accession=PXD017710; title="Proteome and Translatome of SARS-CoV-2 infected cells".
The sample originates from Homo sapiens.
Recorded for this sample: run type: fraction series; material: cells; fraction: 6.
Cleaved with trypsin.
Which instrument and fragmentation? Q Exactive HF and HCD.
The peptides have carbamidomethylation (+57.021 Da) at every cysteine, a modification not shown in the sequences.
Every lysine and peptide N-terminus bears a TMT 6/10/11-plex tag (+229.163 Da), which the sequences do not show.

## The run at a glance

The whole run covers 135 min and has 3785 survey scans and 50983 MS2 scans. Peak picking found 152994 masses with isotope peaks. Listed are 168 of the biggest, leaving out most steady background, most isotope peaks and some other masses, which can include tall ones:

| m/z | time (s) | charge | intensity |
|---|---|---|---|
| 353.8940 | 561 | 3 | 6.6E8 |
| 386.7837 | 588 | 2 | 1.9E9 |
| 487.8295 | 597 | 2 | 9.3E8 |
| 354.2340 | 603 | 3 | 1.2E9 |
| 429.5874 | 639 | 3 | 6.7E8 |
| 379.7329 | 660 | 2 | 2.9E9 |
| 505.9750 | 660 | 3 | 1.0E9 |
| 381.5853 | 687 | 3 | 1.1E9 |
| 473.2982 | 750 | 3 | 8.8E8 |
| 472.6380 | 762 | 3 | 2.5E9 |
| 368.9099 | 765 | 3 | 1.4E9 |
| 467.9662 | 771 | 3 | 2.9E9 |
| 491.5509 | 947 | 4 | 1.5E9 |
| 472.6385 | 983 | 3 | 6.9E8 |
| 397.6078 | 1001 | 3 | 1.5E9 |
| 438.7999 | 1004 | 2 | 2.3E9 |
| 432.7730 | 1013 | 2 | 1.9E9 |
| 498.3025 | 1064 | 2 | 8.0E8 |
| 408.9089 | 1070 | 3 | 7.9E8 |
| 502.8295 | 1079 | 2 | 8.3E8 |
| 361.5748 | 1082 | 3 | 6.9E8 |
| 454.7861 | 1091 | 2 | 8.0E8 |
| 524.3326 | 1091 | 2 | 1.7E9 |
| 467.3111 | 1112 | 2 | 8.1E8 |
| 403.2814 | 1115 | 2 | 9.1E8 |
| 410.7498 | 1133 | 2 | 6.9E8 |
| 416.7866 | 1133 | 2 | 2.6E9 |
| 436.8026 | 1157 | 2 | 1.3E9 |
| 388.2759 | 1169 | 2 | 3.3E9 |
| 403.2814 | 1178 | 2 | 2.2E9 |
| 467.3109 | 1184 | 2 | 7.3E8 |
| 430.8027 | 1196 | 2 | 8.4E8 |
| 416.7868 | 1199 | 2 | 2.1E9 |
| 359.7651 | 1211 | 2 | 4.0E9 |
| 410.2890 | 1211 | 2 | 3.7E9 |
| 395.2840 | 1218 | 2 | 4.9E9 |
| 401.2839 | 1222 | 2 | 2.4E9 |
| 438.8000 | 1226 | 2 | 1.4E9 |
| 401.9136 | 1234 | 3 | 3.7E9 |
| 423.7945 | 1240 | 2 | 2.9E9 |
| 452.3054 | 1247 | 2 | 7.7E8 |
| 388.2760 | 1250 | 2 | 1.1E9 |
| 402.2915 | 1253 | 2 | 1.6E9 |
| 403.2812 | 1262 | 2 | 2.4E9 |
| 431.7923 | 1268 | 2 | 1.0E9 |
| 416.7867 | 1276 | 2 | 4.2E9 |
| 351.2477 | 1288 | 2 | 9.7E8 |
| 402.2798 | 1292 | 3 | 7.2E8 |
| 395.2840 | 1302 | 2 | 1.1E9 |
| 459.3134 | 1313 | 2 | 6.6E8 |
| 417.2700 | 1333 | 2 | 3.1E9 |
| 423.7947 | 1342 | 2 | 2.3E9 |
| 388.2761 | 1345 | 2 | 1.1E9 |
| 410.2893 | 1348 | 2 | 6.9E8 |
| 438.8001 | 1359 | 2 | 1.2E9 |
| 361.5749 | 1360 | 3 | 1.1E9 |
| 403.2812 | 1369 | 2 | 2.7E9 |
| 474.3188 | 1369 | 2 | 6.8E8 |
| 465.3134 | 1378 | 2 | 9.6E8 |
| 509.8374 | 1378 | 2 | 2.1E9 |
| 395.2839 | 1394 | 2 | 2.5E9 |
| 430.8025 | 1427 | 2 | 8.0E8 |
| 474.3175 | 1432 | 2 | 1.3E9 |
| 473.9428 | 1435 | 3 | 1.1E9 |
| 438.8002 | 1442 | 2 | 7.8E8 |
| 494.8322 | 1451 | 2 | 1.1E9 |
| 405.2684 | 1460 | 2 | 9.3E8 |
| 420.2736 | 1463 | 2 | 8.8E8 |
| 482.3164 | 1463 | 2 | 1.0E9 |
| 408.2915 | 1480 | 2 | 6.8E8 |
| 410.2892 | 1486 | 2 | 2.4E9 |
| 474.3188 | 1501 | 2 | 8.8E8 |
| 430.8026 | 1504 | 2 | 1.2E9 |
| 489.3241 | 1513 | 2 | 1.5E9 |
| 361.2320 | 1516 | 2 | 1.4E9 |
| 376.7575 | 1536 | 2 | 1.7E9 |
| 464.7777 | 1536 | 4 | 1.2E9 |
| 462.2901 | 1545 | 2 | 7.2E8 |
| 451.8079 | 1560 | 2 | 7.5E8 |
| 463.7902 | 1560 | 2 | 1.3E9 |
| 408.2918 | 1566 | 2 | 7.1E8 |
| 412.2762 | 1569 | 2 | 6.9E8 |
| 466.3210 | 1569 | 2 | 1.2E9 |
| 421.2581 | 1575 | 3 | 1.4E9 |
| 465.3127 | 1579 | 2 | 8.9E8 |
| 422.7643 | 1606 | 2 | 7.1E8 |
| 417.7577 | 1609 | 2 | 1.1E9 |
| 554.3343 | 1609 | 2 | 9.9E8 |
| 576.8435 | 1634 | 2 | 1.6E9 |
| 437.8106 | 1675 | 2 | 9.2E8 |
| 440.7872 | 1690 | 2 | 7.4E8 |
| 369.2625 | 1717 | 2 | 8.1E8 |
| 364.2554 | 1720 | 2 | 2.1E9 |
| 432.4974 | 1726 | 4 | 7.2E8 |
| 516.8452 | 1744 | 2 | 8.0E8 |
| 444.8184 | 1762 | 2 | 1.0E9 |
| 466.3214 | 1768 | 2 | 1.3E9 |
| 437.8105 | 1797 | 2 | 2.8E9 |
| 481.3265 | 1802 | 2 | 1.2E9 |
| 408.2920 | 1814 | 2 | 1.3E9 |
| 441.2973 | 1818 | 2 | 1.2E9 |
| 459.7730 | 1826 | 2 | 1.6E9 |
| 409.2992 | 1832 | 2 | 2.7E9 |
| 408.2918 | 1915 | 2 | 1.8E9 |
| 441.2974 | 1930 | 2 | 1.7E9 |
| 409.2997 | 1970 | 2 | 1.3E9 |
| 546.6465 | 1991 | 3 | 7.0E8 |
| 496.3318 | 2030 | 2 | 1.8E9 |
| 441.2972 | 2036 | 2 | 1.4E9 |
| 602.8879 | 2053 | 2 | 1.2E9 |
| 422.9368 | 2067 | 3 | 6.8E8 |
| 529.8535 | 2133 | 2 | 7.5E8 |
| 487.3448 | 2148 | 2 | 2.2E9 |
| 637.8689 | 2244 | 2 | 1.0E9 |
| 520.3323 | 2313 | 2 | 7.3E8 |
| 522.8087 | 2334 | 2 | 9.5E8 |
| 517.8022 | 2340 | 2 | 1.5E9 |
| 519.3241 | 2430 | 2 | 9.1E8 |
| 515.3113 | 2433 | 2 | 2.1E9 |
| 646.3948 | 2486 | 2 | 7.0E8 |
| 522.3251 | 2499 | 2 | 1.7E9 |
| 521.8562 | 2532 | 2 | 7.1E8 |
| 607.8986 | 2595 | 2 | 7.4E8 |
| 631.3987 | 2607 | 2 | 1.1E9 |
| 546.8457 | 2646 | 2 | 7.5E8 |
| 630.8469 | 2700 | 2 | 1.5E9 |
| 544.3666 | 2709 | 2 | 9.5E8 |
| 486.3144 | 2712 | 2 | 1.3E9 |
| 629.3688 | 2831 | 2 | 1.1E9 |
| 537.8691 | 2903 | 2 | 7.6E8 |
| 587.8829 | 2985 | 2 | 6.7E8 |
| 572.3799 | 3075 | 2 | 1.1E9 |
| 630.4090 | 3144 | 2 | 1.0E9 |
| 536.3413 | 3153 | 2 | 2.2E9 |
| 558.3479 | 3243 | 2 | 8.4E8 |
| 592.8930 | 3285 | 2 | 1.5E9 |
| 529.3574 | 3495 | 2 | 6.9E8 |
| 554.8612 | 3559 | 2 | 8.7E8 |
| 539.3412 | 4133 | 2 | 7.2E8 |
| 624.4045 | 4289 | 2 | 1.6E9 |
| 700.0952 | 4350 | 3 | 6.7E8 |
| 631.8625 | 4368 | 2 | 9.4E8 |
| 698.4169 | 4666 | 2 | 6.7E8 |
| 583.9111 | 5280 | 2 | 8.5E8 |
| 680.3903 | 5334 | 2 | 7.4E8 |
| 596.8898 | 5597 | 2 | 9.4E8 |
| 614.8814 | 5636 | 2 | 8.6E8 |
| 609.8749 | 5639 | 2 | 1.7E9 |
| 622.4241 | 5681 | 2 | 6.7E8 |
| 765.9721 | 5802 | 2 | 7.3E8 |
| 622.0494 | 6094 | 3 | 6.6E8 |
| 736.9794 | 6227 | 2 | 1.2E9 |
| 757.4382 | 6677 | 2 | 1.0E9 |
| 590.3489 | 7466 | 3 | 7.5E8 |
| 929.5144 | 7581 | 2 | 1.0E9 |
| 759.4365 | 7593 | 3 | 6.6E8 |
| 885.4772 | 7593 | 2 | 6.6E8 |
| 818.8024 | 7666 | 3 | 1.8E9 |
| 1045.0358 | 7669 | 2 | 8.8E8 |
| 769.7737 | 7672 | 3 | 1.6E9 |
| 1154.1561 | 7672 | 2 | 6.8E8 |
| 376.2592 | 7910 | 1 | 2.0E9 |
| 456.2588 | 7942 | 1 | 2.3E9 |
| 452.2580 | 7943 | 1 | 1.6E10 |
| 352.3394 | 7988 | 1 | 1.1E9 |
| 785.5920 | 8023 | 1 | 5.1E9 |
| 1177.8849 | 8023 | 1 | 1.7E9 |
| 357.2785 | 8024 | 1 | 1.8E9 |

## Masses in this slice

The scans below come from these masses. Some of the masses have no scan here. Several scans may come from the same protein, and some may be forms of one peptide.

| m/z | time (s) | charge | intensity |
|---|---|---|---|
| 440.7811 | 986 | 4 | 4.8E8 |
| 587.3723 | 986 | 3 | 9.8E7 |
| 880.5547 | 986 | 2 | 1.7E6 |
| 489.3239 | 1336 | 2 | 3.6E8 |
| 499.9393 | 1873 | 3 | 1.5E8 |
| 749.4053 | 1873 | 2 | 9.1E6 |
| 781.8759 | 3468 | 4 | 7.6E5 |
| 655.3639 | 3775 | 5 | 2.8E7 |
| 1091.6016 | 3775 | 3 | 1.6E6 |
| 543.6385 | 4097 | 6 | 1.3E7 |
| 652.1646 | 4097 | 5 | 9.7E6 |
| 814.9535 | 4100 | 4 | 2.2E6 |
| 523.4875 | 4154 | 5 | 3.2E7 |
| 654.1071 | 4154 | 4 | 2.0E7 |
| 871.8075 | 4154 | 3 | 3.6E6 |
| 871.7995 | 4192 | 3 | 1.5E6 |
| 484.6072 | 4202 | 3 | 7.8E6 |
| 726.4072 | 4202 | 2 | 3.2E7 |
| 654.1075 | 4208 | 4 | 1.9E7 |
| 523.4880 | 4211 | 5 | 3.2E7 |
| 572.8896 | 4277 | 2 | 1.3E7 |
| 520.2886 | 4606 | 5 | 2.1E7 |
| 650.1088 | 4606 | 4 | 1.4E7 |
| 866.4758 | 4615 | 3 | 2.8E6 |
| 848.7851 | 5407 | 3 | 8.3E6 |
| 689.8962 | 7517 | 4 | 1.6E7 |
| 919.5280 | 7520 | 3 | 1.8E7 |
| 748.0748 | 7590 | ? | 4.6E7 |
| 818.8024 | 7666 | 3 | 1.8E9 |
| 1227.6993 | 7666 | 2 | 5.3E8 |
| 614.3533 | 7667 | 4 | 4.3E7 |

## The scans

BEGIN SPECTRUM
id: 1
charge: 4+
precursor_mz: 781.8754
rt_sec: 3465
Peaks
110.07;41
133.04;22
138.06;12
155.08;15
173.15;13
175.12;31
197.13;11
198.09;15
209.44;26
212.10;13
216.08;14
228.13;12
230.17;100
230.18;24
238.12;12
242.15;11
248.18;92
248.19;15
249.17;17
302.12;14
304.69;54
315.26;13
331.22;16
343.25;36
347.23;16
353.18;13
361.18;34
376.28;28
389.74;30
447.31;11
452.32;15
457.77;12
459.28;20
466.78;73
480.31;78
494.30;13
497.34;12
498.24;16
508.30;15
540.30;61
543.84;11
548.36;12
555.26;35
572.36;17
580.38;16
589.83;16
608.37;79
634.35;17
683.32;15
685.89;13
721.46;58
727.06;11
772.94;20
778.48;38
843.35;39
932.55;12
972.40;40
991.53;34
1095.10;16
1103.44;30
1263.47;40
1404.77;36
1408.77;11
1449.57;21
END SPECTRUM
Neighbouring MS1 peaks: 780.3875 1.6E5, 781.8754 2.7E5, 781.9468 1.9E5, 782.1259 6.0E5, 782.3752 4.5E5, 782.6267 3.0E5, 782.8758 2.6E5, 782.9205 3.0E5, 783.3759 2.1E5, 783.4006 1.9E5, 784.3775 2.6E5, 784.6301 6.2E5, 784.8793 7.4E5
Call: IHQIGPGM[+15.9949]VQQIQSVCMECQGHGER
Confidence: very high
Source protein: DnaJ homolog subfamily A member 1 (DNAJA1, P31689)
Assigned peaks: 230.17 -> whole tag | 608.37 -> b3 | 480.31 -> b2 | 466.78 -> b7²⁺ | 540.30 -> b8²⁺ | 721.46 -> b4 | 304.69 -> b3²⁺ | 110.07 -> H immonium | 972.40 -> y8 | 1263.47 -> y10 | 843.35 -> y7 | 778.48 -> b5 | 343.25 -> b1 | 555.26 -> y5 | 361.18 -> y3 | 175.12 -> y1 | 389.74 -> b5²⁺ | 1103.44 -> y9 | 133.04 -> C(cam) immonium | 1449.57 -> y12 | 580.38 -> a3 | 498.24 -> y4 | 589.83 -> b9²⁺ | 683.32 -> y6 | 155.08 -> int(GP) | 452.32 -> a2 | 302.12 -> int(PGM[+15.9949]) | 212.10 -> int(GPG) | 315.26 -> a1 | 228.13 -> int(VQ) | 932.55 -> b7 | 457.77 -> b7-H2O²⁺ | 242.15 -> int(QI)

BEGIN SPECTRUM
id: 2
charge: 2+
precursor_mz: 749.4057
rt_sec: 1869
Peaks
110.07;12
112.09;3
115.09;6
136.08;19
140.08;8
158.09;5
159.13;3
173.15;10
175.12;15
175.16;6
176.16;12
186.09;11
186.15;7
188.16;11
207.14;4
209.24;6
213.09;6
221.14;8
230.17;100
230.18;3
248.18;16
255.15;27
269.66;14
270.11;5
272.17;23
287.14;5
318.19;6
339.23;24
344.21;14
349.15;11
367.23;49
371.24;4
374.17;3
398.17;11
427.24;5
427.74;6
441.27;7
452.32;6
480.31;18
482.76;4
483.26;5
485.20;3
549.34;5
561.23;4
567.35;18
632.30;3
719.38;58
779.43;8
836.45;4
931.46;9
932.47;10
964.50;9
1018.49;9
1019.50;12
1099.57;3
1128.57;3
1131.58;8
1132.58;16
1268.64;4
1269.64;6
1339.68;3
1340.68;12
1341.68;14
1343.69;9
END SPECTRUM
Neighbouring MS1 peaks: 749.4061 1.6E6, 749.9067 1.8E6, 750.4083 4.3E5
Call: HLSPDGQYVPR
Confidence: very high
Source protein: Anterior gradient protein 2 homolog (AGR2, O95994)
Assigned peaks: 230.17 -> whole tag | 719.38 -> y6 | 367.23 -> b1 | 255.15 -> y2-NH3 | 339.23 -> a1 | 272.17 -> y2 | 136.08 -> Y immonium | 567.35 -> b3 | 480.31 -> b2 | 175.12 -> y1 | 110.07 -> H immonium | 349.15 -> int(GQY) | 186.09 -> int(GQ) | 398.17 -> int(PDGQ) | 932.47 -> y8 isotope | 931.46 -> y8 | 964.50 -> b7 | 1018.49 -> y9 | 1131.58 -> y10 | 779.43 -> b5 | 452.32 -> a2 | 213.09 -> int(PD) | 270.11 -> int(PDG) | 158.09 -> y1-NH3 | 549.34 -> b3-H2O | 482.76 -> b7²⁺ | 836.45 -> b6 | 371.24 -> y3 | 561.23 -> int(PDGQY) | 112.09 -> R-NH3 immonium

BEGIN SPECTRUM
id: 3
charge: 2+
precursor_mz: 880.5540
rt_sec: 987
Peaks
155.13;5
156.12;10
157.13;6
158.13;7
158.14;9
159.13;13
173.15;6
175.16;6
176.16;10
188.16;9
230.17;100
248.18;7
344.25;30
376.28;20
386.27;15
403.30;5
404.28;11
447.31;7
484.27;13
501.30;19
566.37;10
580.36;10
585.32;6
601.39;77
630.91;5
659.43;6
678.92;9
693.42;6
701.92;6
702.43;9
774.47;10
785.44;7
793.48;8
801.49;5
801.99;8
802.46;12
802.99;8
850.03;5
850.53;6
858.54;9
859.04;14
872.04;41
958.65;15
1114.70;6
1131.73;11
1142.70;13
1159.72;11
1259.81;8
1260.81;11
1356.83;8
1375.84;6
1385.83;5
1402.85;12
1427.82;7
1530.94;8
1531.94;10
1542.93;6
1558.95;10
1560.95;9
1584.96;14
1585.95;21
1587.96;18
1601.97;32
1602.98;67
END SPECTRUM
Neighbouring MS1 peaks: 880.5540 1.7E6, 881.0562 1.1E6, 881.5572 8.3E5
Call: RDTTVKPGAK
Confidence: very high
Source protein: Anterior gradient protein 2 homolog (AGR2, O95994)
Assigned peaks: 230.17 -> whole tag | 601.39 -> y4 | 872.04 -> parent-NH3²⁺ | 376.28 -> y1 | 501.30 -> b2 | 958.65 -> y5 | 386.27 -> b1 | 1142.70 -> b6-NH3 | 484.27 -> b2-NH3 | 802.46 -> b5 | 1260.81 -> y8 isotope | 1159.72 -> b6 | 1131.73 -> a6 | 580.36 -> b6²⁺ | 774.47 -> a5 | 678.92 -> y9-H2O²⁺ | 1259.81 -> y8 | 1356.83 -> y9-H2O | 447.31 -> y2 | 785.44 -> b5-NH3 | 659.43 -> int(TTVK) | 585.32 -> b3-NH3

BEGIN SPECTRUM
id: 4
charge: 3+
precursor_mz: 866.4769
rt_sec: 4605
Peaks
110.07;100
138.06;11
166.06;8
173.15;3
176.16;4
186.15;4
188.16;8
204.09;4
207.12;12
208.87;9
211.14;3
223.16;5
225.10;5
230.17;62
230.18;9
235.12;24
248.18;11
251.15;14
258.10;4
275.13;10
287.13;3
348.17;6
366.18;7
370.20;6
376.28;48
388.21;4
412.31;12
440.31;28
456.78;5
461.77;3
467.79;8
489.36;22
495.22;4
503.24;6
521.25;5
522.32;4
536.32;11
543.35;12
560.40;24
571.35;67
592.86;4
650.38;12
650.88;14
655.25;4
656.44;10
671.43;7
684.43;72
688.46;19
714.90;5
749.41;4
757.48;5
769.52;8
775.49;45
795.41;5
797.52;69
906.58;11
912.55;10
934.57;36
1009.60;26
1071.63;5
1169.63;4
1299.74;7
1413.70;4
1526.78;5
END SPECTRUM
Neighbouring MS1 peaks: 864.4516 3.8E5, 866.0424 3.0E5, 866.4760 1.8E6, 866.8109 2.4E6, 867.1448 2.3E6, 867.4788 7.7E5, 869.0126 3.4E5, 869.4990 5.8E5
Call: PLMIIHHLDECPHSQALK
Confidence: very high
Source protein: Anterior gradient protein 2 homolog (AGR2, O95994)
Assigned peaks: 110.07 -> H immonium | 684.43 -> b4 | 797.52 -> b5 | 571.35 -> b3 | 230.17 -> whole tag | 376.28 -> y1 | 775.49 -> y5 | 934.57 -> b6 | 440.31 -> b2 | 1009.60 -> y7 | 235.12 -> int(PH) | 560.40 -> y3 | 489.36 -> y2 | 688.46 -> y4 | 650.88 -> b9²⁺ isotope | 251.15 -> int(IH) | 207.12 -> int(PH-CO) | 650.38 -> b9²⁺ | 412.31 -> a2 | 543.35 -> a3 | 906.58 -> a6 | 536.32 -> b7²⁺ | 275.13 -> int(HH) | 656.44 -> a4 | 912.55 -> y6 | 769.52 -> a5 | 467.79 -> b6²⁺ | 366.18 -> int(HLD) | 671.43 -> y4-NH3 | 1299.74 -> b9 | 503.24 -> int(HHLD) | 456.78 -> y6²⁺ | 1526.78 -> y11 | 223.16 -> int(IH-CO) | 714.90 -> b10²⁺ | 757.48 -> y5-H2O | 1071.63 -> b7 | 521.25 -> int(PHSQA) | 225.10 -> int(HS) | 388.21 -> int(IHH) | 592.86 -> b8²⁺ | 1169.63 -> y8 | 1413.70 -> y10 | 495.22 -> int(HLDE) | 287.13 -> int(SQA)

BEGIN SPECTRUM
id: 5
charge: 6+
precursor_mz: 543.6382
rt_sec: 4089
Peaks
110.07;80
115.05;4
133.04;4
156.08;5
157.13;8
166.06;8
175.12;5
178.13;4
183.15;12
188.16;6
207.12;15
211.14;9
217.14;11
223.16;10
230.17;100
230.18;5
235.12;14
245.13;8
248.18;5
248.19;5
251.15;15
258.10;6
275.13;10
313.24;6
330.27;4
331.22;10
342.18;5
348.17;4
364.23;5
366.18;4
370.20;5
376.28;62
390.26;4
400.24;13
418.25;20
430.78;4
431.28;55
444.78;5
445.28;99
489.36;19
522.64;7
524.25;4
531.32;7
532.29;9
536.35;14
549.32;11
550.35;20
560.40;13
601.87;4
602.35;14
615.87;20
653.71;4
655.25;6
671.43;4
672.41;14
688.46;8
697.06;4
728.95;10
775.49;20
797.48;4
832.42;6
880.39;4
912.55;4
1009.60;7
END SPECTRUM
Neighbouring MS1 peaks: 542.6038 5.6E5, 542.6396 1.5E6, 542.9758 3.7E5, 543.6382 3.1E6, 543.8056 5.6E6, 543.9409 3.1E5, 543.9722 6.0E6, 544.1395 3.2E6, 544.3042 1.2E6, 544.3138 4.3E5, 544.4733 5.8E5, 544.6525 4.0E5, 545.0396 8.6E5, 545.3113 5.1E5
Against scan 4, this peptide measures about 659.38 Da heavier. The peaks in common include scan 4's y1, y2, y3, y4, y5, y6 and y7. Moved by the same mass, divided by the ion's charge: scan 4's b6²⁺ to 797.48 (b10²⁺ here).
Call: TSNKPLMIIHHLDECPHSQALK
Confidence: very high
Source protein: Anterior gradient protein 2 homolog (AGR2, O95994)
Assigned peaks: 230.17 -> whole tag | 445.28 -> b4²⁺ | 110.07 -> H immonium | 376.28 -> y1 | 615.87 -> b7²⁺ | 418.25 -> b2 | 775.49 -> y5 | 550.35 -> b6²⁺ | 489.36 -> y2 | 207.12 -> int(PH-CO) | 251.15 -> int(IH) | 672.41 -> b8²⁺ | 235.12 -> int(PH) | 560.40 -> y3 | 400.24 -> b2-H2O | 183.15 -> int(PL-CO) | 217.14 -> int(LM-CO) | 331.22 -> b1 | 728.95 -> b9²⁺ | 223.16 -> int(IH-CO) | 275.13 -> int(HH) | 211.14 -> int(PL) | 532.29 -> b3 | 688.46 -> y4 | 245.13 -> int(LM) | 1009.60 -> y7 | 832.42 -> y12²⁺ | 342.18 -> int(PLM) | 364.23 -> int(IIH) | 797.48 -> b10²⁺ | 390.26 -> a2 | 912.55 -> y6 | 133.04 -> C(cam) immonium | 366.18 -> int(HLD) | 671.43 -> y4-NH3 | 653.71 -> b13³⁺

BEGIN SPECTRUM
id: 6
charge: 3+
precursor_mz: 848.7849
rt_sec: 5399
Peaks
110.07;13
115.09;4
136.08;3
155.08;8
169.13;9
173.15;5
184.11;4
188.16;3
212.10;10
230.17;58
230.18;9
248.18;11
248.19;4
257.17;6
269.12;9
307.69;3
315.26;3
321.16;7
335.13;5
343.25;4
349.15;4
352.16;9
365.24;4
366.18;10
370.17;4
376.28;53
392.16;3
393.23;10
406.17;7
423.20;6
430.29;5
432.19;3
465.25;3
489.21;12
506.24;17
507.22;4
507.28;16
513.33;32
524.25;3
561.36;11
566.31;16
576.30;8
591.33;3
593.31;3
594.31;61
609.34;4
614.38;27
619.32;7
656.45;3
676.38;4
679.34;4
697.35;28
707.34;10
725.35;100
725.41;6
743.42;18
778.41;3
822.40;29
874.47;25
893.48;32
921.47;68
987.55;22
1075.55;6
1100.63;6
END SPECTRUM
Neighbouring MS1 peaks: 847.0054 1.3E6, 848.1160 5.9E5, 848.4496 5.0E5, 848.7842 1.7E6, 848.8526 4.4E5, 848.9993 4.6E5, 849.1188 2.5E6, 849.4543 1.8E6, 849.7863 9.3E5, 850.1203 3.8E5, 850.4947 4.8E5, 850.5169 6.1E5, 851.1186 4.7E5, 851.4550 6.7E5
Call: YNSMPVPGPNGTILMETHK
Confidence: very high
Source protein: High affinity copper uptake protein 1 (SLC31A1, O15431)
Assigned peaks: 725.35 -> b4 | 921.47 -> b6 | 594.31 -> b3 | 230.17 -> whole tag | 376.28 -> y1 | 513.33 -> y2 | 893.48 -> a6 | 822.40 -> b5 | 697.35 -> a4 | 614.38 -> y3 | 874.47 -> y5 | 987.55 -> y6 | 743.42 -> y4 | 507.28 -> b2 | 566.31 -> a3 | 110.07 -> H immonium | 212.10 -> int(PN) | 707.34 -> b4-H2O | 366.18 -> int(PGPN) | 393.23 -> b1 | 269.12 -> int(GPN) | 155.08 -> int(PG) | 576.30 -> b3-H2O | 257.17 -> y2²⁺ | 423.20 -> int(PGPNG) | 725.41 -> y4-H2O | 1100.63 -> y7 | 1075.55 -> b8 | 365.24 -> a1 | 370.17 -> int(PNGT) | 184.11 -> int(PN-CO) | 136.08 -> Y immonium | 307.69 -> y3²⁺ | 524.25 -> int(PGPNGT)

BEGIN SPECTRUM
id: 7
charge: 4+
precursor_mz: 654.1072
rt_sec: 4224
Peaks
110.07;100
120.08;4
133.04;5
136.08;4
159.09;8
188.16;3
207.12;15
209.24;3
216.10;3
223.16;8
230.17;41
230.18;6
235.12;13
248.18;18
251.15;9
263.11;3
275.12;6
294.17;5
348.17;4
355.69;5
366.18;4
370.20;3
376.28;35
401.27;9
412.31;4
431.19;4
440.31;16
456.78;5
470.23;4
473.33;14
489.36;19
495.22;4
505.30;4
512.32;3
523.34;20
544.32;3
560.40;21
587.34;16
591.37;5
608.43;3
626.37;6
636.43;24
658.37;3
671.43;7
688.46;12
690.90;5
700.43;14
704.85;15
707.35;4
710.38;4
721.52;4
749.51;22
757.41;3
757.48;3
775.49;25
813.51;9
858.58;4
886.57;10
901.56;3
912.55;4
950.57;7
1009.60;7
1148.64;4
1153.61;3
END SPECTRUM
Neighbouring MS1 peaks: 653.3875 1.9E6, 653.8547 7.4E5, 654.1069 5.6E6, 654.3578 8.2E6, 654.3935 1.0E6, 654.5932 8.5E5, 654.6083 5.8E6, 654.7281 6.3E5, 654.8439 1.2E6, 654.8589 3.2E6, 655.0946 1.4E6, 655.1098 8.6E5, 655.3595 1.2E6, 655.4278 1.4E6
Against scan 4, the neutral mass is about 15.99 Da heavier. Shared peaks include scan 4's y1, y2, y3, y4, y5, y6, y6²⁺ and y7. Moved by the same mass, divided by the ion's charge: scan 4's b3 to 587.34, b4 to 700.43, b5 to 813.51, b6 to 950.57, b7²⁺ to 544.32.
Call: PLM[+15.9949]IIHHLDECPHSQALK
Confidence: very high
Source protein: Anterior gradient protein 2 homolog (AGR2, O95994)
Assigned peaks: 110.07 -> H immonium | 230.17 -> whole tag | 376.28 -> y1 | 775.49 -> y5 | 636.43 -> b4-CH4SO | 749.51 -> b5-CH4SO | 560.40 -> y3 | 523.34 -> b3-CH4SO | 489.36 -> y2 | 440.31 -> b2 | 587.34 -> b3 | 207.12 -> int(PH-CO) | 700.43 -> b4 | 235.12 -> int(PH) | 688.46 -> y4 | 886.57 -> b6-CH4SO | 251.15 -> int(IH) | 813.51 -> b5 | 223.16 -> int(IH-CO) | 671.43 -> y4-NH3 | 1009.60 -> y7 | 950.57 -> b6 | 275.12 -> int(HH) | 133.04 -> C(cam) immonium | 456.78 -> y6²⁺ | 366.18 -> int(HLD) | 912.55 -> y6 | 505.30 -> y7²⁺ | 412.31 -> a2 | 707.35 -> y10²⁺ | 495.22 -> int(HLDE) | 216.10 -> int(SQ) | 757.48 -> y5-H2O | 658.37 -> b9²⁺ | 544.32 -> b7²⁺

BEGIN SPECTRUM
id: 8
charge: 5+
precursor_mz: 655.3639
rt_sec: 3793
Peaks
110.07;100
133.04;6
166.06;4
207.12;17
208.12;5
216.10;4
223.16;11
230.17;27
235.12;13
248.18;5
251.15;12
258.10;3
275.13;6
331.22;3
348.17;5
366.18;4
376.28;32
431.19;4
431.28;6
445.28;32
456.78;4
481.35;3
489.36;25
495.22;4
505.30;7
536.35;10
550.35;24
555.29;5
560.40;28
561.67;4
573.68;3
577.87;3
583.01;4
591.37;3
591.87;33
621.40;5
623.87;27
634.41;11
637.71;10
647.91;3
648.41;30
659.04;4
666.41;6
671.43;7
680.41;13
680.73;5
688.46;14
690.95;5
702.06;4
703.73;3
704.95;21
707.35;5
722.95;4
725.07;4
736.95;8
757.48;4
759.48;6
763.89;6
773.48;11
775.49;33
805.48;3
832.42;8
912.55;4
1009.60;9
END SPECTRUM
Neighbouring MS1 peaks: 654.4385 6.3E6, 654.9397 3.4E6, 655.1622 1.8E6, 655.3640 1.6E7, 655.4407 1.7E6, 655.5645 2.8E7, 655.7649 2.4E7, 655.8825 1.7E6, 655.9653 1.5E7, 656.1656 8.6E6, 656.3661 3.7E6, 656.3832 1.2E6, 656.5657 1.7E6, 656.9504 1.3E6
Against scan 5, the neutral mass is about 16.00 Da heavier. Recurring here: that scan's y1, y2, y3, y4, y5, y6, y7 and y12²⁺. Shifted by that mass, divided by the ion's charge: scan 5's b7²⁺ to 623.87, b8²⁺ to 680.41, b9²⁺ to 736.95, b10²⁺ to 805.48, b13³⁺ to 659.04.
Call: TSNKPLM[+15.9949]IIHHLDECPHSQALK
Confidence: very high
Source protein: Anterior gradient protein 2 homolog (AGR2, O95994)
Assigned peaks: 110.07 -> H immonium | 775.49 -> y5 | 376.28 -> y1 | 445.28 -> b4²⁺ | 560.40 -> y3 | 230.17 -> whole tag | 623.87 -> b7²⁺ | 489.36 -> y2 | 550.35 -> b6²⁺ | 207.12 -> int(PH-CO) | 688.46 -> y4 | 680.41 -> b8²⁺ | 235.12 -> int(PH) | 251.15 -> int(IH) | 223.16 -> int(IH-CO) | 1009.60 -> y7 | 832.42 -> y12²⁺ | 736.95 -> b9²⁺ | 671.43 -> y4-NH3 | 505.30 -> y7²⁺ | 763.89 -> y11²⁺ | 133.04 -> C(cam) immonium | 275.13 -> int(HH) | 707.35 -> y10²⁺ | 555.29 -> y12³⁺ | 912.55 -> y6 | 659.04 -> b13³⁺ | 216.10 -> int(SQ) | 757.48 -> y5-H2O | 366.18 -> int(HLD) | 495.22 -> int(HLDE) | 702.06 -> b14³⁺ | 583.01 -> b11³⁺ | 456.78 -> y6²⁺ | 805.48 -> b10²⁺ | 331.22 -> b1

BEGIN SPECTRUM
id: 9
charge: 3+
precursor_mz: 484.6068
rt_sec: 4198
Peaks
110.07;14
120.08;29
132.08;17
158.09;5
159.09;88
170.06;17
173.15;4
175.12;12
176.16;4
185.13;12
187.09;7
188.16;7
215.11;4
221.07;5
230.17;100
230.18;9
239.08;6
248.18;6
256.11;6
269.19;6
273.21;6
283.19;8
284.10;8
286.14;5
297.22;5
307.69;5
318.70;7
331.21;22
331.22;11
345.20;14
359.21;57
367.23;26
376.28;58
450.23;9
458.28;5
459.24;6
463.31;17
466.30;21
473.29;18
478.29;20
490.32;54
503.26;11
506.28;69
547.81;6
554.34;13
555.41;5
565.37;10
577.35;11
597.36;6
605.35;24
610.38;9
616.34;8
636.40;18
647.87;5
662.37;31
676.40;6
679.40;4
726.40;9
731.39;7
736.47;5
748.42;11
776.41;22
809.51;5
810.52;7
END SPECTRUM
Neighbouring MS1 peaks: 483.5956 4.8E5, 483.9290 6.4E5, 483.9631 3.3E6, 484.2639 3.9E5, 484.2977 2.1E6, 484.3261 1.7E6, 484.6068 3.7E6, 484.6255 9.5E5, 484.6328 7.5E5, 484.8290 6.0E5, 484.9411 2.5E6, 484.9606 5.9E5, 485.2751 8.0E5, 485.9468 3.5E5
Call: EFVGNWNK
Confidence: very high
Source protein: Lactadherin (MFGE8, Q08431)
Assigned peaks: 230.17 -> whole tag | 159.09 -> W immonium | 506.28 -> b2 | 376.28 -> y1 | 359.21 -> b1 | 490.32 -> y2 | 662.37 -> b4 | 120.08 -> F immonium | 605.35 -> b3 | 776.41 -> b5 | 478.29 -> a2 | 473.29 -> y2-NH3 | 577.35 -> a3 | 331.22 -> a1 | 748.42 -> a5 | 676.40 -> y3

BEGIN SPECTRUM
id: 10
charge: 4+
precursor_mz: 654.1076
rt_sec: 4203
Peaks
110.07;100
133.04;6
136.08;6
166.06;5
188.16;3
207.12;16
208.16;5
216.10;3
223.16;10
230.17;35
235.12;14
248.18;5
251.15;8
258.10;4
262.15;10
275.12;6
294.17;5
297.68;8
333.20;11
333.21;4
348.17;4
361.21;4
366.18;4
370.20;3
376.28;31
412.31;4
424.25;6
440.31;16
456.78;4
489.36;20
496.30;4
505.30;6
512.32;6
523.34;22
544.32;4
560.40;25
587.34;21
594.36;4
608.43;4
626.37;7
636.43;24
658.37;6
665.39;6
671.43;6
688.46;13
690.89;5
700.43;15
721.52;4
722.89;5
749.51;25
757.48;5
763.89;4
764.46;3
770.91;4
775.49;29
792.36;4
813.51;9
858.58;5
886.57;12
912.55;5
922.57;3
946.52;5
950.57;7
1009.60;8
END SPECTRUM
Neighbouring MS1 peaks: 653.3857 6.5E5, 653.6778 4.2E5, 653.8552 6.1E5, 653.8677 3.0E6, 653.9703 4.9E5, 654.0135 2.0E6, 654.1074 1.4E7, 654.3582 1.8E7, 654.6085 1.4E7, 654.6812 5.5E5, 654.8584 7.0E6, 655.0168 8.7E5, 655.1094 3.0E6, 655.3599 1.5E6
Same precursor as scan 7 and at about the same time. The peaks in common include scan 7's y2, y3, y4, y5, y6, y6²⁺, y7 and y7²⁺.
Call: PLM[+15.9949]IIHHLDECPHSQALK
Confidence: very high
Source protein: Anterior gradient protein 2 homolog (AGR2, O95994)
Assigned peaks: 110.07 -> H immonium | 230.17 -> whole tag | 376.28 -> y1 | 775.49 -> y5 | 749.51 -> b5-CH4SO | 560.40 -> y3 | 636.43 -> b4-CH4SO | 523.34 -> b3-CH4SO | 587.34 -> b3 | 489.36 -> y2 | 440.31 -> b2 | 207.12 -> int(PH-CO) | 700.43 -> b4 | 235.12 -> int(PH) | 688.46 -> y4 | 886.57 -> b6-CH4SO | 223.16 -> int(IH-CO) | 813.51 -> b5 | 251.15 -> int(IH) | 1009.60 -> y7 | 950.57 -> b6 | 671.43 -> y4-NH3 | 658.37 -> b9²⁺ | 505.30 -> y7²⁺ | 133.04 -> C(cam) immonium | 275.12 -> int(HH) | 757.48 -> y5-H2O | 722.89 -> b10²⁺ | 912.55 -> y6 | 763.89 -> y11²⁺ | 456.78 -> y6²⁺ | 412.31 -> a2 | 544.32 -> b7²⁺ | 366.18 -> int(HLD) | 496.30 -> y7-H2O²⁺ | 922.57 -> a6 | 216.10 -> int(SQ)

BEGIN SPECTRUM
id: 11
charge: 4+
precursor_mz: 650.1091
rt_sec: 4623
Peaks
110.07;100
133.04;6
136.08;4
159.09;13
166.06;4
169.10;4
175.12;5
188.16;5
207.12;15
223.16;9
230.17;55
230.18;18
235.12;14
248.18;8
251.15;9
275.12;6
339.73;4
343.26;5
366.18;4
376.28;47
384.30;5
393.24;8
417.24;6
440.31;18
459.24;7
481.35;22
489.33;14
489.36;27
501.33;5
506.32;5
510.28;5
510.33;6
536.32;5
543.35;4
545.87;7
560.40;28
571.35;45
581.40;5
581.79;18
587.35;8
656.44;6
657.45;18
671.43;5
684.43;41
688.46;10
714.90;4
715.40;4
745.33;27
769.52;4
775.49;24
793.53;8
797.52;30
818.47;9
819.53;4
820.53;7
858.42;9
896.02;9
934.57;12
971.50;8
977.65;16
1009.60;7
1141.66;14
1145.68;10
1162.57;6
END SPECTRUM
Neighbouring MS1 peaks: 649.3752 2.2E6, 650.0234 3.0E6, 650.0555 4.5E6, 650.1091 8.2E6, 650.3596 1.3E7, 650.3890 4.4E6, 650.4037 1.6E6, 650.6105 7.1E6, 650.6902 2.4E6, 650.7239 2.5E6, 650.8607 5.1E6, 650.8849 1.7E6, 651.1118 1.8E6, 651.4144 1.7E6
Same neutral mass as scan 4, in a different charge state and at about the same time. Shared peaks include that scan's b7²⁺, b10²⁺, y1, y2, y3, y4, y5 and y7.
Call: PLMIIHHLDECPHSQALK
Confidence: very high
Source protein: Anterior gradient protein 2 homolog (AGR2, O95994)
Assigned peaks: 110.07 -> H immonium | 230.17 -> whole tag | 376.28 -> y1 | 571.35 -> b3 | 684.43 -> b4 | 797.52 -> b5 | 560.40 -> y3 | 489.36 -> y2 | 775.49 -> y5 | 440.31 -> b2 | 207.12 -> int(PH-CO) | 235.12 -> int(PH) | 934.57 -> b6 | 688.46 -> y4 | 223.16 -> int(IH-CO) | 251.15 -> int(IH) | 1009.60 -> y7 | 133.04 -> C(cam) immonium | 656.44 -> a4 | 275.12 -> int(HH) | 536.32 -> b7²⁺ | 671.43 -> y4-NH3 | 715.40 -> b10²⁺ isotope | 714.90 -> b10²⁺ | 543.35 -> a3 | 769.52 -> a5 | 366.18 -> int(HLD)

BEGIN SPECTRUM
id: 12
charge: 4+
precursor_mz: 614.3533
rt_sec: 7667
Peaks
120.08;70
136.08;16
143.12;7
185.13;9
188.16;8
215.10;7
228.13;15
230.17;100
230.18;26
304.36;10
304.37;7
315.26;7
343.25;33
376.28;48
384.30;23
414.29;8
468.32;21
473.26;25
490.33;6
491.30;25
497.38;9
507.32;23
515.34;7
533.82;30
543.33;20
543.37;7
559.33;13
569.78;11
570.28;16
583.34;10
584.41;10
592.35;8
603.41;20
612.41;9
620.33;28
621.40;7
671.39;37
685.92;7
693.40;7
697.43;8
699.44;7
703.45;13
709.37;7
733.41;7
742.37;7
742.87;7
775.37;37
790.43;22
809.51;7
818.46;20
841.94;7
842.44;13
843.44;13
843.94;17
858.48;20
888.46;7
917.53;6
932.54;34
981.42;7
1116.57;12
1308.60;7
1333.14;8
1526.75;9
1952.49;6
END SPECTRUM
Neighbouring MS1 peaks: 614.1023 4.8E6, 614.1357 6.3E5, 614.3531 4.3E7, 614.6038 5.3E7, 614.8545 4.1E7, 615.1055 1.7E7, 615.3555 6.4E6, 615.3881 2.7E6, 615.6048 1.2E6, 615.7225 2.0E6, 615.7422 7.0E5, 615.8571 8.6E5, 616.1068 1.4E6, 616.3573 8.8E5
Call: LAEQFVLLNLVYETTDK
Confidence: very high
Source protein: Anterior gradient protein 2 homolog (AGR2, O95994)
Assigned peaks: 230.17 -> whole tag | 120.08 -> F immonium | 376.28 -> y1 | 671.39 -> b4 | 343.25 -> b1 | 491.30 -> y2 | 818.46 -> b5 | 543.33 -> b3 | 136.08 -> Y immonium | 414.29 -> b2 | 592.35 -> y3 | 315.26 -> a1 | 693.40 -> y4 | 515.34 -> a3 | 917.53 -> b6

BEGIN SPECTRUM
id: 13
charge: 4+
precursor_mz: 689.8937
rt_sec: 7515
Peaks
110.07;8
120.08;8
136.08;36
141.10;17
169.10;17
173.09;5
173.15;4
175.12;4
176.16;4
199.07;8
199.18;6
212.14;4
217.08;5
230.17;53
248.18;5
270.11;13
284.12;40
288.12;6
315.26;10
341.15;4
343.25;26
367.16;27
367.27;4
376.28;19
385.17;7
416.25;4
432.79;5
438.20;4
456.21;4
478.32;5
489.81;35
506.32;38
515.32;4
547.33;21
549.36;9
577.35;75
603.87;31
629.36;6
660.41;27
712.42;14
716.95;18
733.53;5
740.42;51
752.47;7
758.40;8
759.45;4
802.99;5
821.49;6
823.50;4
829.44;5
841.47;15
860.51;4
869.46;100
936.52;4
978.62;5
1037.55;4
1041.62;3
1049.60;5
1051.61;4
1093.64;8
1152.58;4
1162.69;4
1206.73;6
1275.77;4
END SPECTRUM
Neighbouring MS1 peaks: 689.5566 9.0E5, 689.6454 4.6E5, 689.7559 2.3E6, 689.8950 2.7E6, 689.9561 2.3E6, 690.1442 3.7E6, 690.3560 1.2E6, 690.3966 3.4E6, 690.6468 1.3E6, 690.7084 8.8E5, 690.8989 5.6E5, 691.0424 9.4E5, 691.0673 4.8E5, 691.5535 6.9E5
Call: LYAYEPADTALLLDNMKK
Confidence: very high
Source protein: Anterior gradient protein 2 homolog (AGR2, O95994)
Assigned peaks: 869.46 -> b5 | 577.35 -> b3 | 230.17 -> whole tag | 740.42 -> b4 | 284.12 -> int(PAD) | 506.32 -> b2 | 136.08 -> Y immonium | 489.81 -> y4²⁺ | 603.87 -> y6²⁺ | 660.41 -> y7²⁺ | 343.25 -> b1 | 547.33 -> y5²⁺ | 376.28 -> y1 | 716.95 -> y8²⁺ | 169.10 -> int(PA) | 141.10 -> int(PA-CO) | 841.47 -> a5 | 712.42 -> a4 | 270.11 -> int(ADT-H2O) | 315.26 -> a1 | 549.36 -> a3 | 199.07 -> int(DT-H2O) | 1093.64 -> y5 | 752.47 -> y9²⁺ | 385.17 -> int(PADT) | 288.12 -> int(ADT) | 1206.73 -> y6 | 978.62 -> y4 | 478.32 -> a2 | 802.99 -> y10²⁺ | 432.79 -> y3²⁺ | 217.08 -> int(DT) | 173.09 -> int(TA) | 733.53 -> y2 | 860.51 -> y11²⁺ | 1037.55 -> b7 | 456.21 -> int(PADTA) | 1152.58 -> b8 | 367.27 -> y2²⁺

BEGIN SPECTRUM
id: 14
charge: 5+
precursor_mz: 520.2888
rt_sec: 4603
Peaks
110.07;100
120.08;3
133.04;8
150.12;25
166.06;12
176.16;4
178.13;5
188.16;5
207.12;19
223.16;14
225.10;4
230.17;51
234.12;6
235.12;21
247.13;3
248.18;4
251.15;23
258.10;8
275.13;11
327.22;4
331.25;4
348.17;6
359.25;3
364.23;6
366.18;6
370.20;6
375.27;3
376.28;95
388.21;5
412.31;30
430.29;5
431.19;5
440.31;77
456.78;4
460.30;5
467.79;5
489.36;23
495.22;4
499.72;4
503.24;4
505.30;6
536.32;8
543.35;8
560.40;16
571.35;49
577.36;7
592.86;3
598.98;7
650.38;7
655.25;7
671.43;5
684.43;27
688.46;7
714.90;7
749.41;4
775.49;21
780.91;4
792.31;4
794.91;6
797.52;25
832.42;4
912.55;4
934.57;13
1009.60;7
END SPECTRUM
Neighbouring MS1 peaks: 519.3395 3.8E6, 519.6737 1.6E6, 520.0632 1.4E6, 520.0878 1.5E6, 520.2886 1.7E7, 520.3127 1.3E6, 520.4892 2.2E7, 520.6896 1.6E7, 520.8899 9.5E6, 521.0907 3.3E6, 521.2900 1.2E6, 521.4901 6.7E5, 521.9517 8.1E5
Same neutral mass as scan 11, at another charge and at about the same time. Shared peaks include scan 11's b7²⁺, b10²⁺, y1, y2, y3, y4, y5 and y7.
Call: PLMIIHHLDECPHSQALK
Confidence: very high
Source protein: Anterior gradient protein 2 homolog (AGR2, O95994)
Assigned peaks: 110.07 -> H immonium | 376.28 -> y1 | 440.31 -> b2 | 230.17 -> whole tag | 571.35 -> b3 | 412.31 -> a2 | 684.43 -> b4 | 797.52 -> b5 | 489.36 -> y2 | 251.15 -> int(IH) | 235.12 -> int(PH) | 775.49 -> y5 | 207.12 -> int(PH-CO) | 560.40 -> y3 | 223.16 -> int(IH-CO) | 934.57 -> b6 | 275.13 -> int(HH) | 536.32 -> b7²⁺ | 543.35 -> a3 | 133.04 -> C(cam) immonium | 714.90 -> b10²⁺ | 1009.60 -> y7 | 650.38 -> b9²⁺ | 688.46 -> y4 | 364.23 -> int(IIH) | 505.30 -> y7²⁺ | 794.91 -> b11²⁺ | 366.18 -> int(HLD) | 671.43 -> y4-NH3 | 388.21 -> int(IHH) | 467.79 -> b6²⁺ | 495.22 -> int(HLDE) | 456.78 -> y6²⁺ | 327.22 -> b1 | 912.55 -> y6 | 832.42 -> y12²⁺ | 503.24 -> int(HHLD) | 225.10 -> int(HS) | 359.25 -> y1-NH3 | 247.13 -> int(HH-CO) | 592.86 -> b8²⁺

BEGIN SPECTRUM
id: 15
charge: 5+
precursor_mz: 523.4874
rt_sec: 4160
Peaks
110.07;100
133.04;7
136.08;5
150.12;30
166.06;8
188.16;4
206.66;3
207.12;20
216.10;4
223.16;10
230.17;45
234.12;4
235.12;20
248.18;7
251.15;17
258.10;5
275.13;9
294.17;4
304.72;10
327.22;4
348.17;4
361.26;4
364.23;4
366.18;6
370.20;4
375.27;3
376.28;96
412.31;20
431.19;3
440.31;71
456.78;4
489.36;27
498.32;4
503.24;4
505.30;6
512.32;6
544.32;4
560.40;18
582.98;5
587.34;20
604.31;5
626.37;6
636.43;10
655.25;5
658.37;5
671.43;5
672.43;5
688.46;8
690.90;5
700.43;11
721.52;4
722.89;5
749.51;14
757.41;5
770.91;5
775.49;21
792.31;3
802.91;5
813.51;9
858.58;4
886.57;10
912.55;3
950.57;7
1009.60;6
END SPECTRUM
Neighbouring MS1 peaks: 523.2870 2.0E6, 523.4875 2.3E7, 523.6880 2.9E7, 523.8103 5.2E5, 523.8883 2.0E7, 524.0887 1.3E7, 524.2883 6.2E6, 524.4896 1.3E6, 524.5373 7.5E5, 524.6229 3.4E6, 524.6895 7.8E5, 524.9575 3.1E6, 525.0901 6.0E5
The same neutral mass as scan 10, in a different charge state. The peaks in common include scan 10's y2, y3, y4, y5, y6, y6²⁺, y7 and y7²⁺.
Call: PLM[+15.9949]IIHHLDECPHSQALK
Confidence: very high
Source protein: Anterior gradient protein 2 homolog (AGR2, O95994)
Assigned peaks: 110.07 -> H immonium | 376.28 -> y1 | 440.31 -> b2 | 230.17 -> whole tag | 489.36 -> y2 | 775.49 -> y5 | 207.12 -> int(PH-CO) | 587.34 -> b3 | 412.31 -> a2 | 235.12 -> int(PH) | 560.40 -> y3 | 251.15 -> int(IH) | 749.51 -> b5-CH4SO | 700.43 -> b4 | 886.57 -> b6-CH4SO | 223.16 -> int(IH-CO) | 636.43 -> b4-CH4SO | 275.13 -> int(HH) | 813.51 -> b5 | 688.46 -> y4 | 950.57 -> b6 | 133.04 -> C(cam) immonium | 505.30 -> y7²⁺ | 366.18 -> int(HLD) | 1009.60 -> y7 | 658.37 -> b9²⁺ | 672.43 -> a4 | 671.43 -> y4-NH3 | 802.91 -> b11²⁺ | 722.89 -> b10²⁺ | 364.23 -> int(IIH) | 216.10 -> int(SQ) | 544.32 -> b7²⁺ | 503.24 -> int(HHLD) | 327.22 -> b1 | 456.78 -> y6²⁺ | 912.55 -> y6

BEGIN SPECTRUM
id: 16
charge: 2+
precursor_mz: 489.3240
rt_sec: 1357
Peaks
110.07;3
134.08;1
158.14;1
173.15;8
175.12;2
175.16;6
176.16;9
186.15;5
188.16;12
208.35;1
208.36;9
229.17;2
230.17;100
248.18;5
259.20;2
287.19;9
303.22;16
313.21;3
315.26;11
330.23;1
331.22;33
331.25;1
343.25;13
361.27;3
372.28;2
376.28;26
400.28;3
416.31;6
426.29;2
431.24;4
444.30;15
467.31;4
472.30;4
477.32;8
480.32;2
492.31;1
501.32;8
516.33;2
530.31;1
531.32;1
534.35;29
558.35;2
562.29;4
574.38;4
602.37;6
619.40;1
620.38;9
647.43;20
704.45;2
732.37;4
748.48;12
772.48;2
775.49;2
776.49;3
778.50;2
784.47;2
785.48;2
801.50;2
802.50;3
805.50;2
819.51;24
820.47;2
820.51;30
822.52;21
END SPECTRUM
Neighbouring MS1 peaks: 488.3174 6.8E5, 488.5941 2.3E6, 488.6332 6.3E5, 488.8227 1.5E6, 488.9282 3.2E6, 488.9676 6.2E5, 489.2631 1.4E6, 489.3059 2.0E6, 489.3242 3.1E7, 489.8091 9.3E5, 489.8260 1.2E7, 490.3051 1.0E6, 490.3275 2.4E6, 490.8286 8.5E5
Call: no peptide assigned

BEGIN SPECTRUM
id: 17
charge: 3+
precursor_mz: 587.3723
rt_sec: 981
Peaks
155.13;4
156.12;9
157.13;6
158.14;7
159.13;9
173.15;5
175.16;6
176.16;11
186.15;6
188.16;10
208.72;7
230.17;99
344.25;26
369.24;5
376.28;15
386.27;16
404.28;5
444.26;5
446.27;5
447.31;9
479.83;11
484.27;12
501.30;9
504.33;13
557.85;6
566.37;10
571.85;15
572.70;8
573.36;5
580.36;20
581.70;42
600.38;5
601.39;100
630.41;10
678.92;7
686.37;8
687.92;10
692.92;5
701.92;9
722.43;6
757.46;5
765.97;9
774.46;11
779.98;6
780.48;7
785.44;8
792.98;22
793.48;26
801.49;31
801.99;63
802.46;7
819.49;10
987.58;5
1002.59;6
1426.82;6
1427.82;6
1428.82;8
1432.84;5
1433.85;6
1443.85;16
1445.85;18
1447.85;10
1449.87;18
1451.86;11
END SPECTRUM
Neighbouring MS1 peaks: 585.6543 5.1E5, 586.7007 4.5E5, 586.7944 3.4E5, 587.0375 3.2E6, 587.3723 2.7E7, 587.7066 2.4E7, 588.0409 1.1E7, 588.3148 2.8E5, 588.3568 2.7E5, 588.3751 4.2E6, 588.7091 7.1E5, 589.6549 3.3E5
The same neutral mass as scan 3, in a different charge state and at about the same time. Shared peaks include scan 3's b1, b2, b5, b6²⁺, y1, y2 and y4.
Call: RDTTVKPGAK
Confidence: very high
Source protein: Anterior gradient protein 2 homolog (AGR2, O95994)
Assigned peaks: 601.39 -> y4 | 230.17 -> whole tag | 581.70 -> parent-NH3³⁺ | 580.36 -> b6²⁺ | 386.27 -> b1 | 376.28 -> y1 | 571.85 -> b6-NH3²⁺ | 504.33 -> y3 | 484.27 -> b2-NH3 | 479.83 -> y5²⁺ | 774.46 -> a5 | 630.41 -> y8²⁺ | 687.92 -> y9²⁺ | 447.31 -> y2 | 501.30 -> b2 | 785.44 -> b5-NH3 | 686.37 -> b4-NH3 | 802.46 -> b5 | 678.92 -> y9-H2O²⁺ | 692.92 -> b9²⁺

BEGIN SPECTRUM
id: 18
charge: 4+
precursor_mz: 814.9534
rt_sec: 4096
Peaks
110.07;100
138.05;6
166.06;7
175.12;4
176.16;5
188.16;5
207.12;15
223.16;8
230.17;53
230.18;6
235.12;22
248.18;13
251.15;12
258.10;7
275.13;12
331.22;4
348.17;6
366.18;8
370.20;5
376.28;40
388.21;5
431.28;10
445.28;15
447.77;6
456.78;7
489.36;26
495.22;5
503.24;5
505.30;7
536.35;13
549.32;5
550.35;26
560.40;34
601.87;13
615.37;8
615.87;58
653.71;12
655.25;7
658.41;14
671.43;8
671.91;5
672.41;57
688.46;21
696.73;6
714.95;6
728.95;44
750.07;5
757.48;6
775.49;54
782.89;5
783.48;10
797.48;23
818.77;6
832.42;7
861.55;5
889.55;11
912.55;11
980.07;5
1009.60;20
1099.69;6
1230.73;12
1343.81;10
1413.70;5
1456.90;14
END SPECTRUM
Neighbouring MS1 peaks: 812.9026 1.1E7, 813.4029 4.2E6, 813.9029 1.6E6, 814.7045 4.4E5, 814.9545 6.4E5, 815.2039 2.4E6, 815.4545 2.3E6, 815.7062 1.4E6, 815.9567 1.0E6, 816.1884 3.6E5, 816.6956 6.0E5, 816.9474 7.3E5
Same neutral mass as scan 5, in a different charge state and at about the same time. The peaks in common include that scan's y1, y2, y3, y4, y5, y6, y7 and y12²⁺.
Call: TSNKPLMIIHHLDECPHSQALK
Confidence: very high
Source protein: Anterior gradient protein 2 homolog (AGR2, O95994)
Assigned peaks: 110.07 -> H immonium | 615.87 -> b7²⁺ | 672.41 -> b8²⁺ | 775.49 -> y5 | 230.17 -> whole tag | 728.95 -> b9²⁺ | 376.28 -> y1 | 560.40 -> y3 | 489.36 -> y2 | 550.35 -> b6²⁺ | 797.48 -> b10²⁺ | 235.12 -> int(PH) | 688.46 -> y4 | 1009.60 -> y7 | 207.12 -> int(PH-CO) | 445.28 -> b4²⁺ | 1456.90 -> b9 | 251.15 -> int(IH) | 653.71 -> b13³⁺ | 275.13 -> int(HH) | 1230.73 -> b7 | 912.55 -> y6 | 889.55 -> b4 | 1343.81 -> b8 | 366.18 -> int(HLD) | 223.16 -> int(IH-CO) | 671.43 -> y4-NH3 | 615.37 -> b12³⁺ | 832.42 -> y12²⁺ | 456.78 -> y6²⁺ | 505.30 -> y7²⁺ | 696.73 -> b14³⁺ | 447.77 -> y6-H2O²⁺ | 757.48 -> y5-H2O | 1099.69 -> b6 | 495.22 -> int(HLDE) | 503.24 -> int(HHLD) | 980.07 -> b13²⁺ | 1413.70 -> y10 | 861.55 -> a4 | 388.21 -> int(IHH) | 750.07 -> b15³⁺ | 331.22 -> b1

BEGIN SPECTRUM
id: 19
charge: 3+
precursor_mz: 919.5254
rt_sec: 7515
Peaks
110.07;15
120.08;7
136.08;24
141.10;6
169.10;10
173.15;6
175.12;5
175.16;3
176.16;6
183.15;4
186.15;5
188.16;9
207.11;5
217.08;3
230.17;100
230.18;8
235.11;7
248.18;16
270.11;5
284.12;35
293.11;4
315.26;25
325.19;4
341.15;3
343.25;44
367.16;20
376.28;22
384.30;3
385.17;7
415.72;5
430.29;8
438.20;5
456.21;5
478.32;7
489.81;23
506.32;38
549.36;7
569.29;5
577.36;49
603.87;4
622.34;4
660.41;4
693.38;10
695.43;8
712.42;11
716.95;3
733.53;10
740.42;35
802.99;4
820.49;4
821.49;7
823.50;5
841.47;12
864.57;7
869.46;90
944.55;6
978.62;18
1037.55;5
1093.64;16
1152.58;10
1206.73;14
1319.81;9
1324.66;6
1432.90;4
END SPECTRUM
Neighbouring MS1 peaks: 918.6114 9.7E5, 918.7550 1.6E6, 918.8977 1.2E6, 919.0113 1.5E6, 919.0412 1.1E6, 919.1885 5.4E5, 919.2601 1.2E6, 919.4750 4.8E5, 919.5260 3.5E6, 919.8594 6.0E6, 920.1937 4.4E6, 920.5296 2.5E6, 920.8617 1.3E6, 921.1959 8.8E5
Same neutral mass as scan 13, at another charge and at about the same time. Shared peaks include that scan's y4, y4²⁺, y5, y6, y6²⁺, y7²⁺, y8²⁺ and y10²⁺.
Call: LYAYEPADTALLLDNMKK
Confidence: very high
Source protein: Anterior gradient protein 2 homolog (AGR2, O95994)
Assigned peaks: 230.17 -> whole tag | 869.46 -> b5 | 577.36 -> b3 | 343.25 -> b1 | 506.32 -> b2 | 284.12 -> int(PAD) | 740.42 -> b4 | 315.26 -> a1 | 136.08 -> Y immonium | 489.81 -> y4²⁺ | 376.28 -> y1 | 978.62 -> y4 | 1093.64 -> y5 | 1206.73 -> y6 | 841.47 -> a5 | 712.42 -> a4 | 733.53 -> y2 | 1152.58 -> b8 | 169.10 -> int(PA) | 1319.81 -> y7 | 549.36 -> a3 | 235.11 -> int(YA) | 478.32 -> a2 | 864.57 -> y3 | 385.17 -> int(PADT) | 944.55 -> y13²⁺ | 141.10 -> int(PA-CO) | 1324.66 -> b10 | 456.21 -> int(PADTA) | 569.29 -> int(PADTAL) | 207.11 -> int(YA-CO) | 1037.55 -> b7 | 660.41 -> y7²⁺ | 293.11 -> int(YE) | 603.87 -> y6²⁺ | 1432.90 -> y8 | 802.99 -> y10²⁺ | 716.95 -> y8²⁺ | 217.08 -> int(DT)

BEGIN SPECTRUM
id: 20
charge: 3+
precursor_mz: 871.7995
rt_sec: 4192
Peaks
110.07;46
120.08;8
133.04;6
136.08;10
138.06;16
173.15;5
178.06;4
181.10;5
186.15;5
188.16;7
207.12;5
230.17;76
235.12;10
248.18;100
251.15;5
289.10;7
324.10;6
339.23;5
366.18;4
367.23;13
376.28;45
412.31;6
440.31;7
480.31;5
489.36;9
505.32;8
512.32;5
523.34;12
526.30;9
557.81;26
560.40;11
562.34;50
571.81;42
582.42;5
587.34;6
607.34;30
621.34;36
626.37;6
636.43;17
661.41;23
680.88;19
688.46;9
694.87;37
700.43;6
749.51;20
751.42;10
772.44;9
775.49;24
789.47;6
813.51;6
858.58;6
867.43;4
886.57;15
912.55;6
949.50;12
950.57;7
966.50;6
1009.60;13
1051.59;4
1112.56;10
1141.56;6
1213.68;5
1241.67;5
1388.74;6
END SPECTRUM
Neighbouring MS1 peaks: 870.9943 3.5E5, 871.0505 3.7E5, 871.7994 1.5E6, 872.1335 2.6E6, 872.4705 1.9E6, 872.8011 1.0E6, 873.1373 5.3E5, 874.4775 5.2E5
Same neutral mass as scan 7, in a different charge state. The peaks in common include scan 7's b6, y1, y2, y3, y4, y5, y6 and y7.
Call: PLM[+15.9949]IIHHLDECPHSQALK
Confidence: high
Source protein: Anterior gradient protein 2 homolog (AGR2, O95994)
Assigned peaks: 230.17 -> whole tag | 110.07 -> H immonium | 376.28 -> y1 | 775.49 -> y5 | 749.51 -> b5-CH4SO | 636.43 -> b4-CH4SO | 886.57 -> b6-CH4SO | 1009.60 -> y7 | 523.34 -> b3-CH4SO | 560.40 -> y3 | 489.36 -> y2 | 688.46 -> y4 | 950.57 -> b6 | 440.31 -> b2 | 700.43 -> b4 | 813.51 -> b5 | 912.55 -> y6 | 587.34 -> b3 | 412.31 -> a2 | 133.04 -> C(cam) immonium | 366.18 -> int(HLD)

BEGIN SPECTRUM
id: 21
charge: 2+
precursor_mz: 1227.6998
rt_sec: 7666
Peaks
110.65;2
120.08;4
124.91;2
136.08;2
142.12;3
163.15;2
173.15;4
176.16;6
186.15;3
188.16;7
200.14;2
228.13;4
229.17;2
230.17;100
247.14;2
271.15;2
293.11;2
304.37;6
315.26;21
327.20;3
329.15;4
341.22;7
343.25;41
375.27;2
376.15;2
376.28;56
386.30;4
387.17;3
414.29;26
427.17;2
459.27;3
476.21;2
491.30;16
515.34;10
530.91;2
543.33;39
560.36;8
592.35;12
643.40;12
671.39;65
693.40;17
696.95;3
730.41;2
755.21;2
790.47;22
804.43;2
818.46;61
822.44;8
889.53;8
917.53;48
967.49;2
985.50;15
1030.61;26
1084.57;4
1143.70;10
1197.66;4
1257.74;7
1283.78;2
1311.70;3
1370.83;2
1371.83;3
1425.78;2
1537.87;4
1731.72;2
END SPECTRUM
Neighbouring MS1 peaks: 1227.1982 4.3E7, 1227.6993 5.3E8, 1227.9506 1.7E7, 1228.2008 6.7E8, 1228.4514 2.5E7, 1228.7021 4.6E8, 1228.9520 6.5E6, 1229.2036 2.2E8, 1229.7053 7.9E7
The same neutral mass as scan 12, at another charge and at about the same time. Recurring here: that scan's b3, b4, b5, b6, y1, y2, y3 and y4.
Call: LAEQFVLLNLVYETTDK
Confidence: very high
Source protein: Anterior gradient protein 2 homolog (AGR2, O95994)
Assigned peaks: 230.17 -> whole tag | 671.39 -> b4 | 818.46 -> b5 | 376.28 -> y1 | 917.53 -> b6 | 343.25 -> b1 | 543.33 -> b3 | 414.29 -> b2 | 1030.61 -> b7 | 790.47 -> a5 | 315.26 -> a1 | 693.40 -> y4 | 491.30 -> y2 | 985.50 -> y6 | 592.35 -> y3 | 643.40 -> a4 | 1143.70 -> b8 | 515.34 -> a3 | 822.44 -> y5 | 889.53 -> a6 | 341.22 -> int(LLN) | 1257.74 -> b9 | 228.13 -> int(LN) | 1084.57 -> y7 | 386.30 -> a2 | 1197.66 -> y8 | 120.08 -> F immonium | 329.15 -> int(AEQ) | 1537.87 -> y11 | 327.20 -> int(NLV) | 1311.70 -> y9 | 1371.83 -> b10 isotope | 804.43 -> y5-H2O | 200.14 -> int(LN-CO) | 1370.83 -> b10 | 247.14 -> int(FV) | 476.21 -> int(AEQF) | 967.49 -> y6-H2O | 293.11 -> int(YE) | 136.08 -> Y immonium

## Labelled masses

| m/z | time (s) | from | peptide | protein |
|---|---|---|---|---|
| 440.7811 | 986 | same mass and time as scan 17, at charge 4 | RDTTVKPGAK | AGR2 |
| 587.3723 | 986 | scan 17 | RDTTVKPGAK | AGR2 |
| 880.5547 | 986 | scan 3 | RDTTVKPGAK | AGR2 |
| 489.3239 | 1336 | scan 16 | unknown | - |
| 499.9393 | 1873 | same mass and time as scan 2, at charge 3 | HLSPDGQYVPR | AGR2 |
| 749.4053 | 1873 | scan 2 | HLSPDGQYVPR | AGR2 |
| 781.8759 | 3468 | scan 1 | IHQIGPGM[+15.9949]VQQIQSVCMECQGHGER | DNAJA1 |
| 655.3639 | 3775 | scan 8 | TSNKPLM[+15.9949]IIHHLDECPHSQALK | AGR2 |
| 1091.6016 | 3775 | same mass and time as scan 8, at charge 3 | TSNKPLM[+15.9949]IIHHLDECPHSQALK | AGR2 |
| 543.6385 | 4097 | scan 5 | TSNKPLMIIHHLDECPHSQALK | AGR2 |
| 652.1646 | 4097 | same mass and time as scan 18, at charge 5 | TSNKPLMIIHHLDECPHSQALK | AGR2 |
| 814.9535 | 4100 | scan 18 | TSNKPLMIIHHLDECPHSQALK | AGR2 |
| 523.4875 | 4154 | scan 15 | PLM[+15.9949]IIHHLDECPHSQALK | AGR2 |
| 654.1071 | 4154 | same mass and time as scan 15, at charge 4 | PLM[+15.9949]IIHHLDECPHSQALK | AGR2 |
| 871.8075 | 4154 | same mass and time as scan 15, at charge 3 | PLM[+15.9949]IIHHLDECPHSQALK | AGR2 |
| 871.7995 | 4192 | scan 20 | PLM[+15.9949]IIHHLDECPHSQALK | AGR2 |
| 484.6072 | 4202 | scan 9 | EFVGNWNK | MFGE8 |
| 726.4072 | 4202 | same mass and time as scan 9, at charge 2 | EFVGNWNK | MFGE8 |
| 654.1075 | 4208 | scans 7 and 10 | PLM[+15.9949]IIHHLDECPHSQALK | AGR2 |
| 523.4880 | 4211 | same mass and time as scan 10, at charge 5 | PLM[+15.9949]IIHHLDECPHSQALK | AGR2 |
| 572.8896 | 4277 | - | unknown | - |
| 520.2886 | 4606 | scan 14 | PLMIIHHLDECPHSQALK | AGR2 |
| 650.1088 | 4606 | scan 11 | PLMIIHHLDECPHSQALK | AGR2 |
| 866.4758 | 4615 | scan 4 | PLMIIHHLDECPHSQALK | AGR2 |
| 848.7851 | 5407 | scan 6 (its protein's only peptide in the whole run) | YNSMPVPGPNGTILMETHK | SLC31A1 (rests on one peptide) |
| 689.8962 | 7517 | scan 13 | LYAYEPADTALLLDNMKK | AGR2 |
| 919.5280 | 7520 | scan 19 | LYAYEPADTALLLDNMKK | AGR2 |
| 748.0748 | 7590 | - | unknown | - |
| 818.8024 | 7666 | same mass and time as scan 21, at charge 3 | LAEQFVLLNLVYETTDK | AGR2 |
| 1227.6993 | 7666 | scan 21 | LAEQFVLLNLVYETTDK | AGR2 |
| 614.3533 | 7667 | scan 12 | LAEQFVLLNLVYETTDK | AGR2 |

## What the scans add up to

- Scans 2, 3, 4, 5, 7, 8, 10, 11, 12, 13, 14, 15, 17, 18, 19, 20 and 21: 6 peptides of Anterior gradient protein 2 homolog (AGR2, O95994). These scans cover residues 21-30, 67-88, 100-127 and 149-166 of its 175 residues.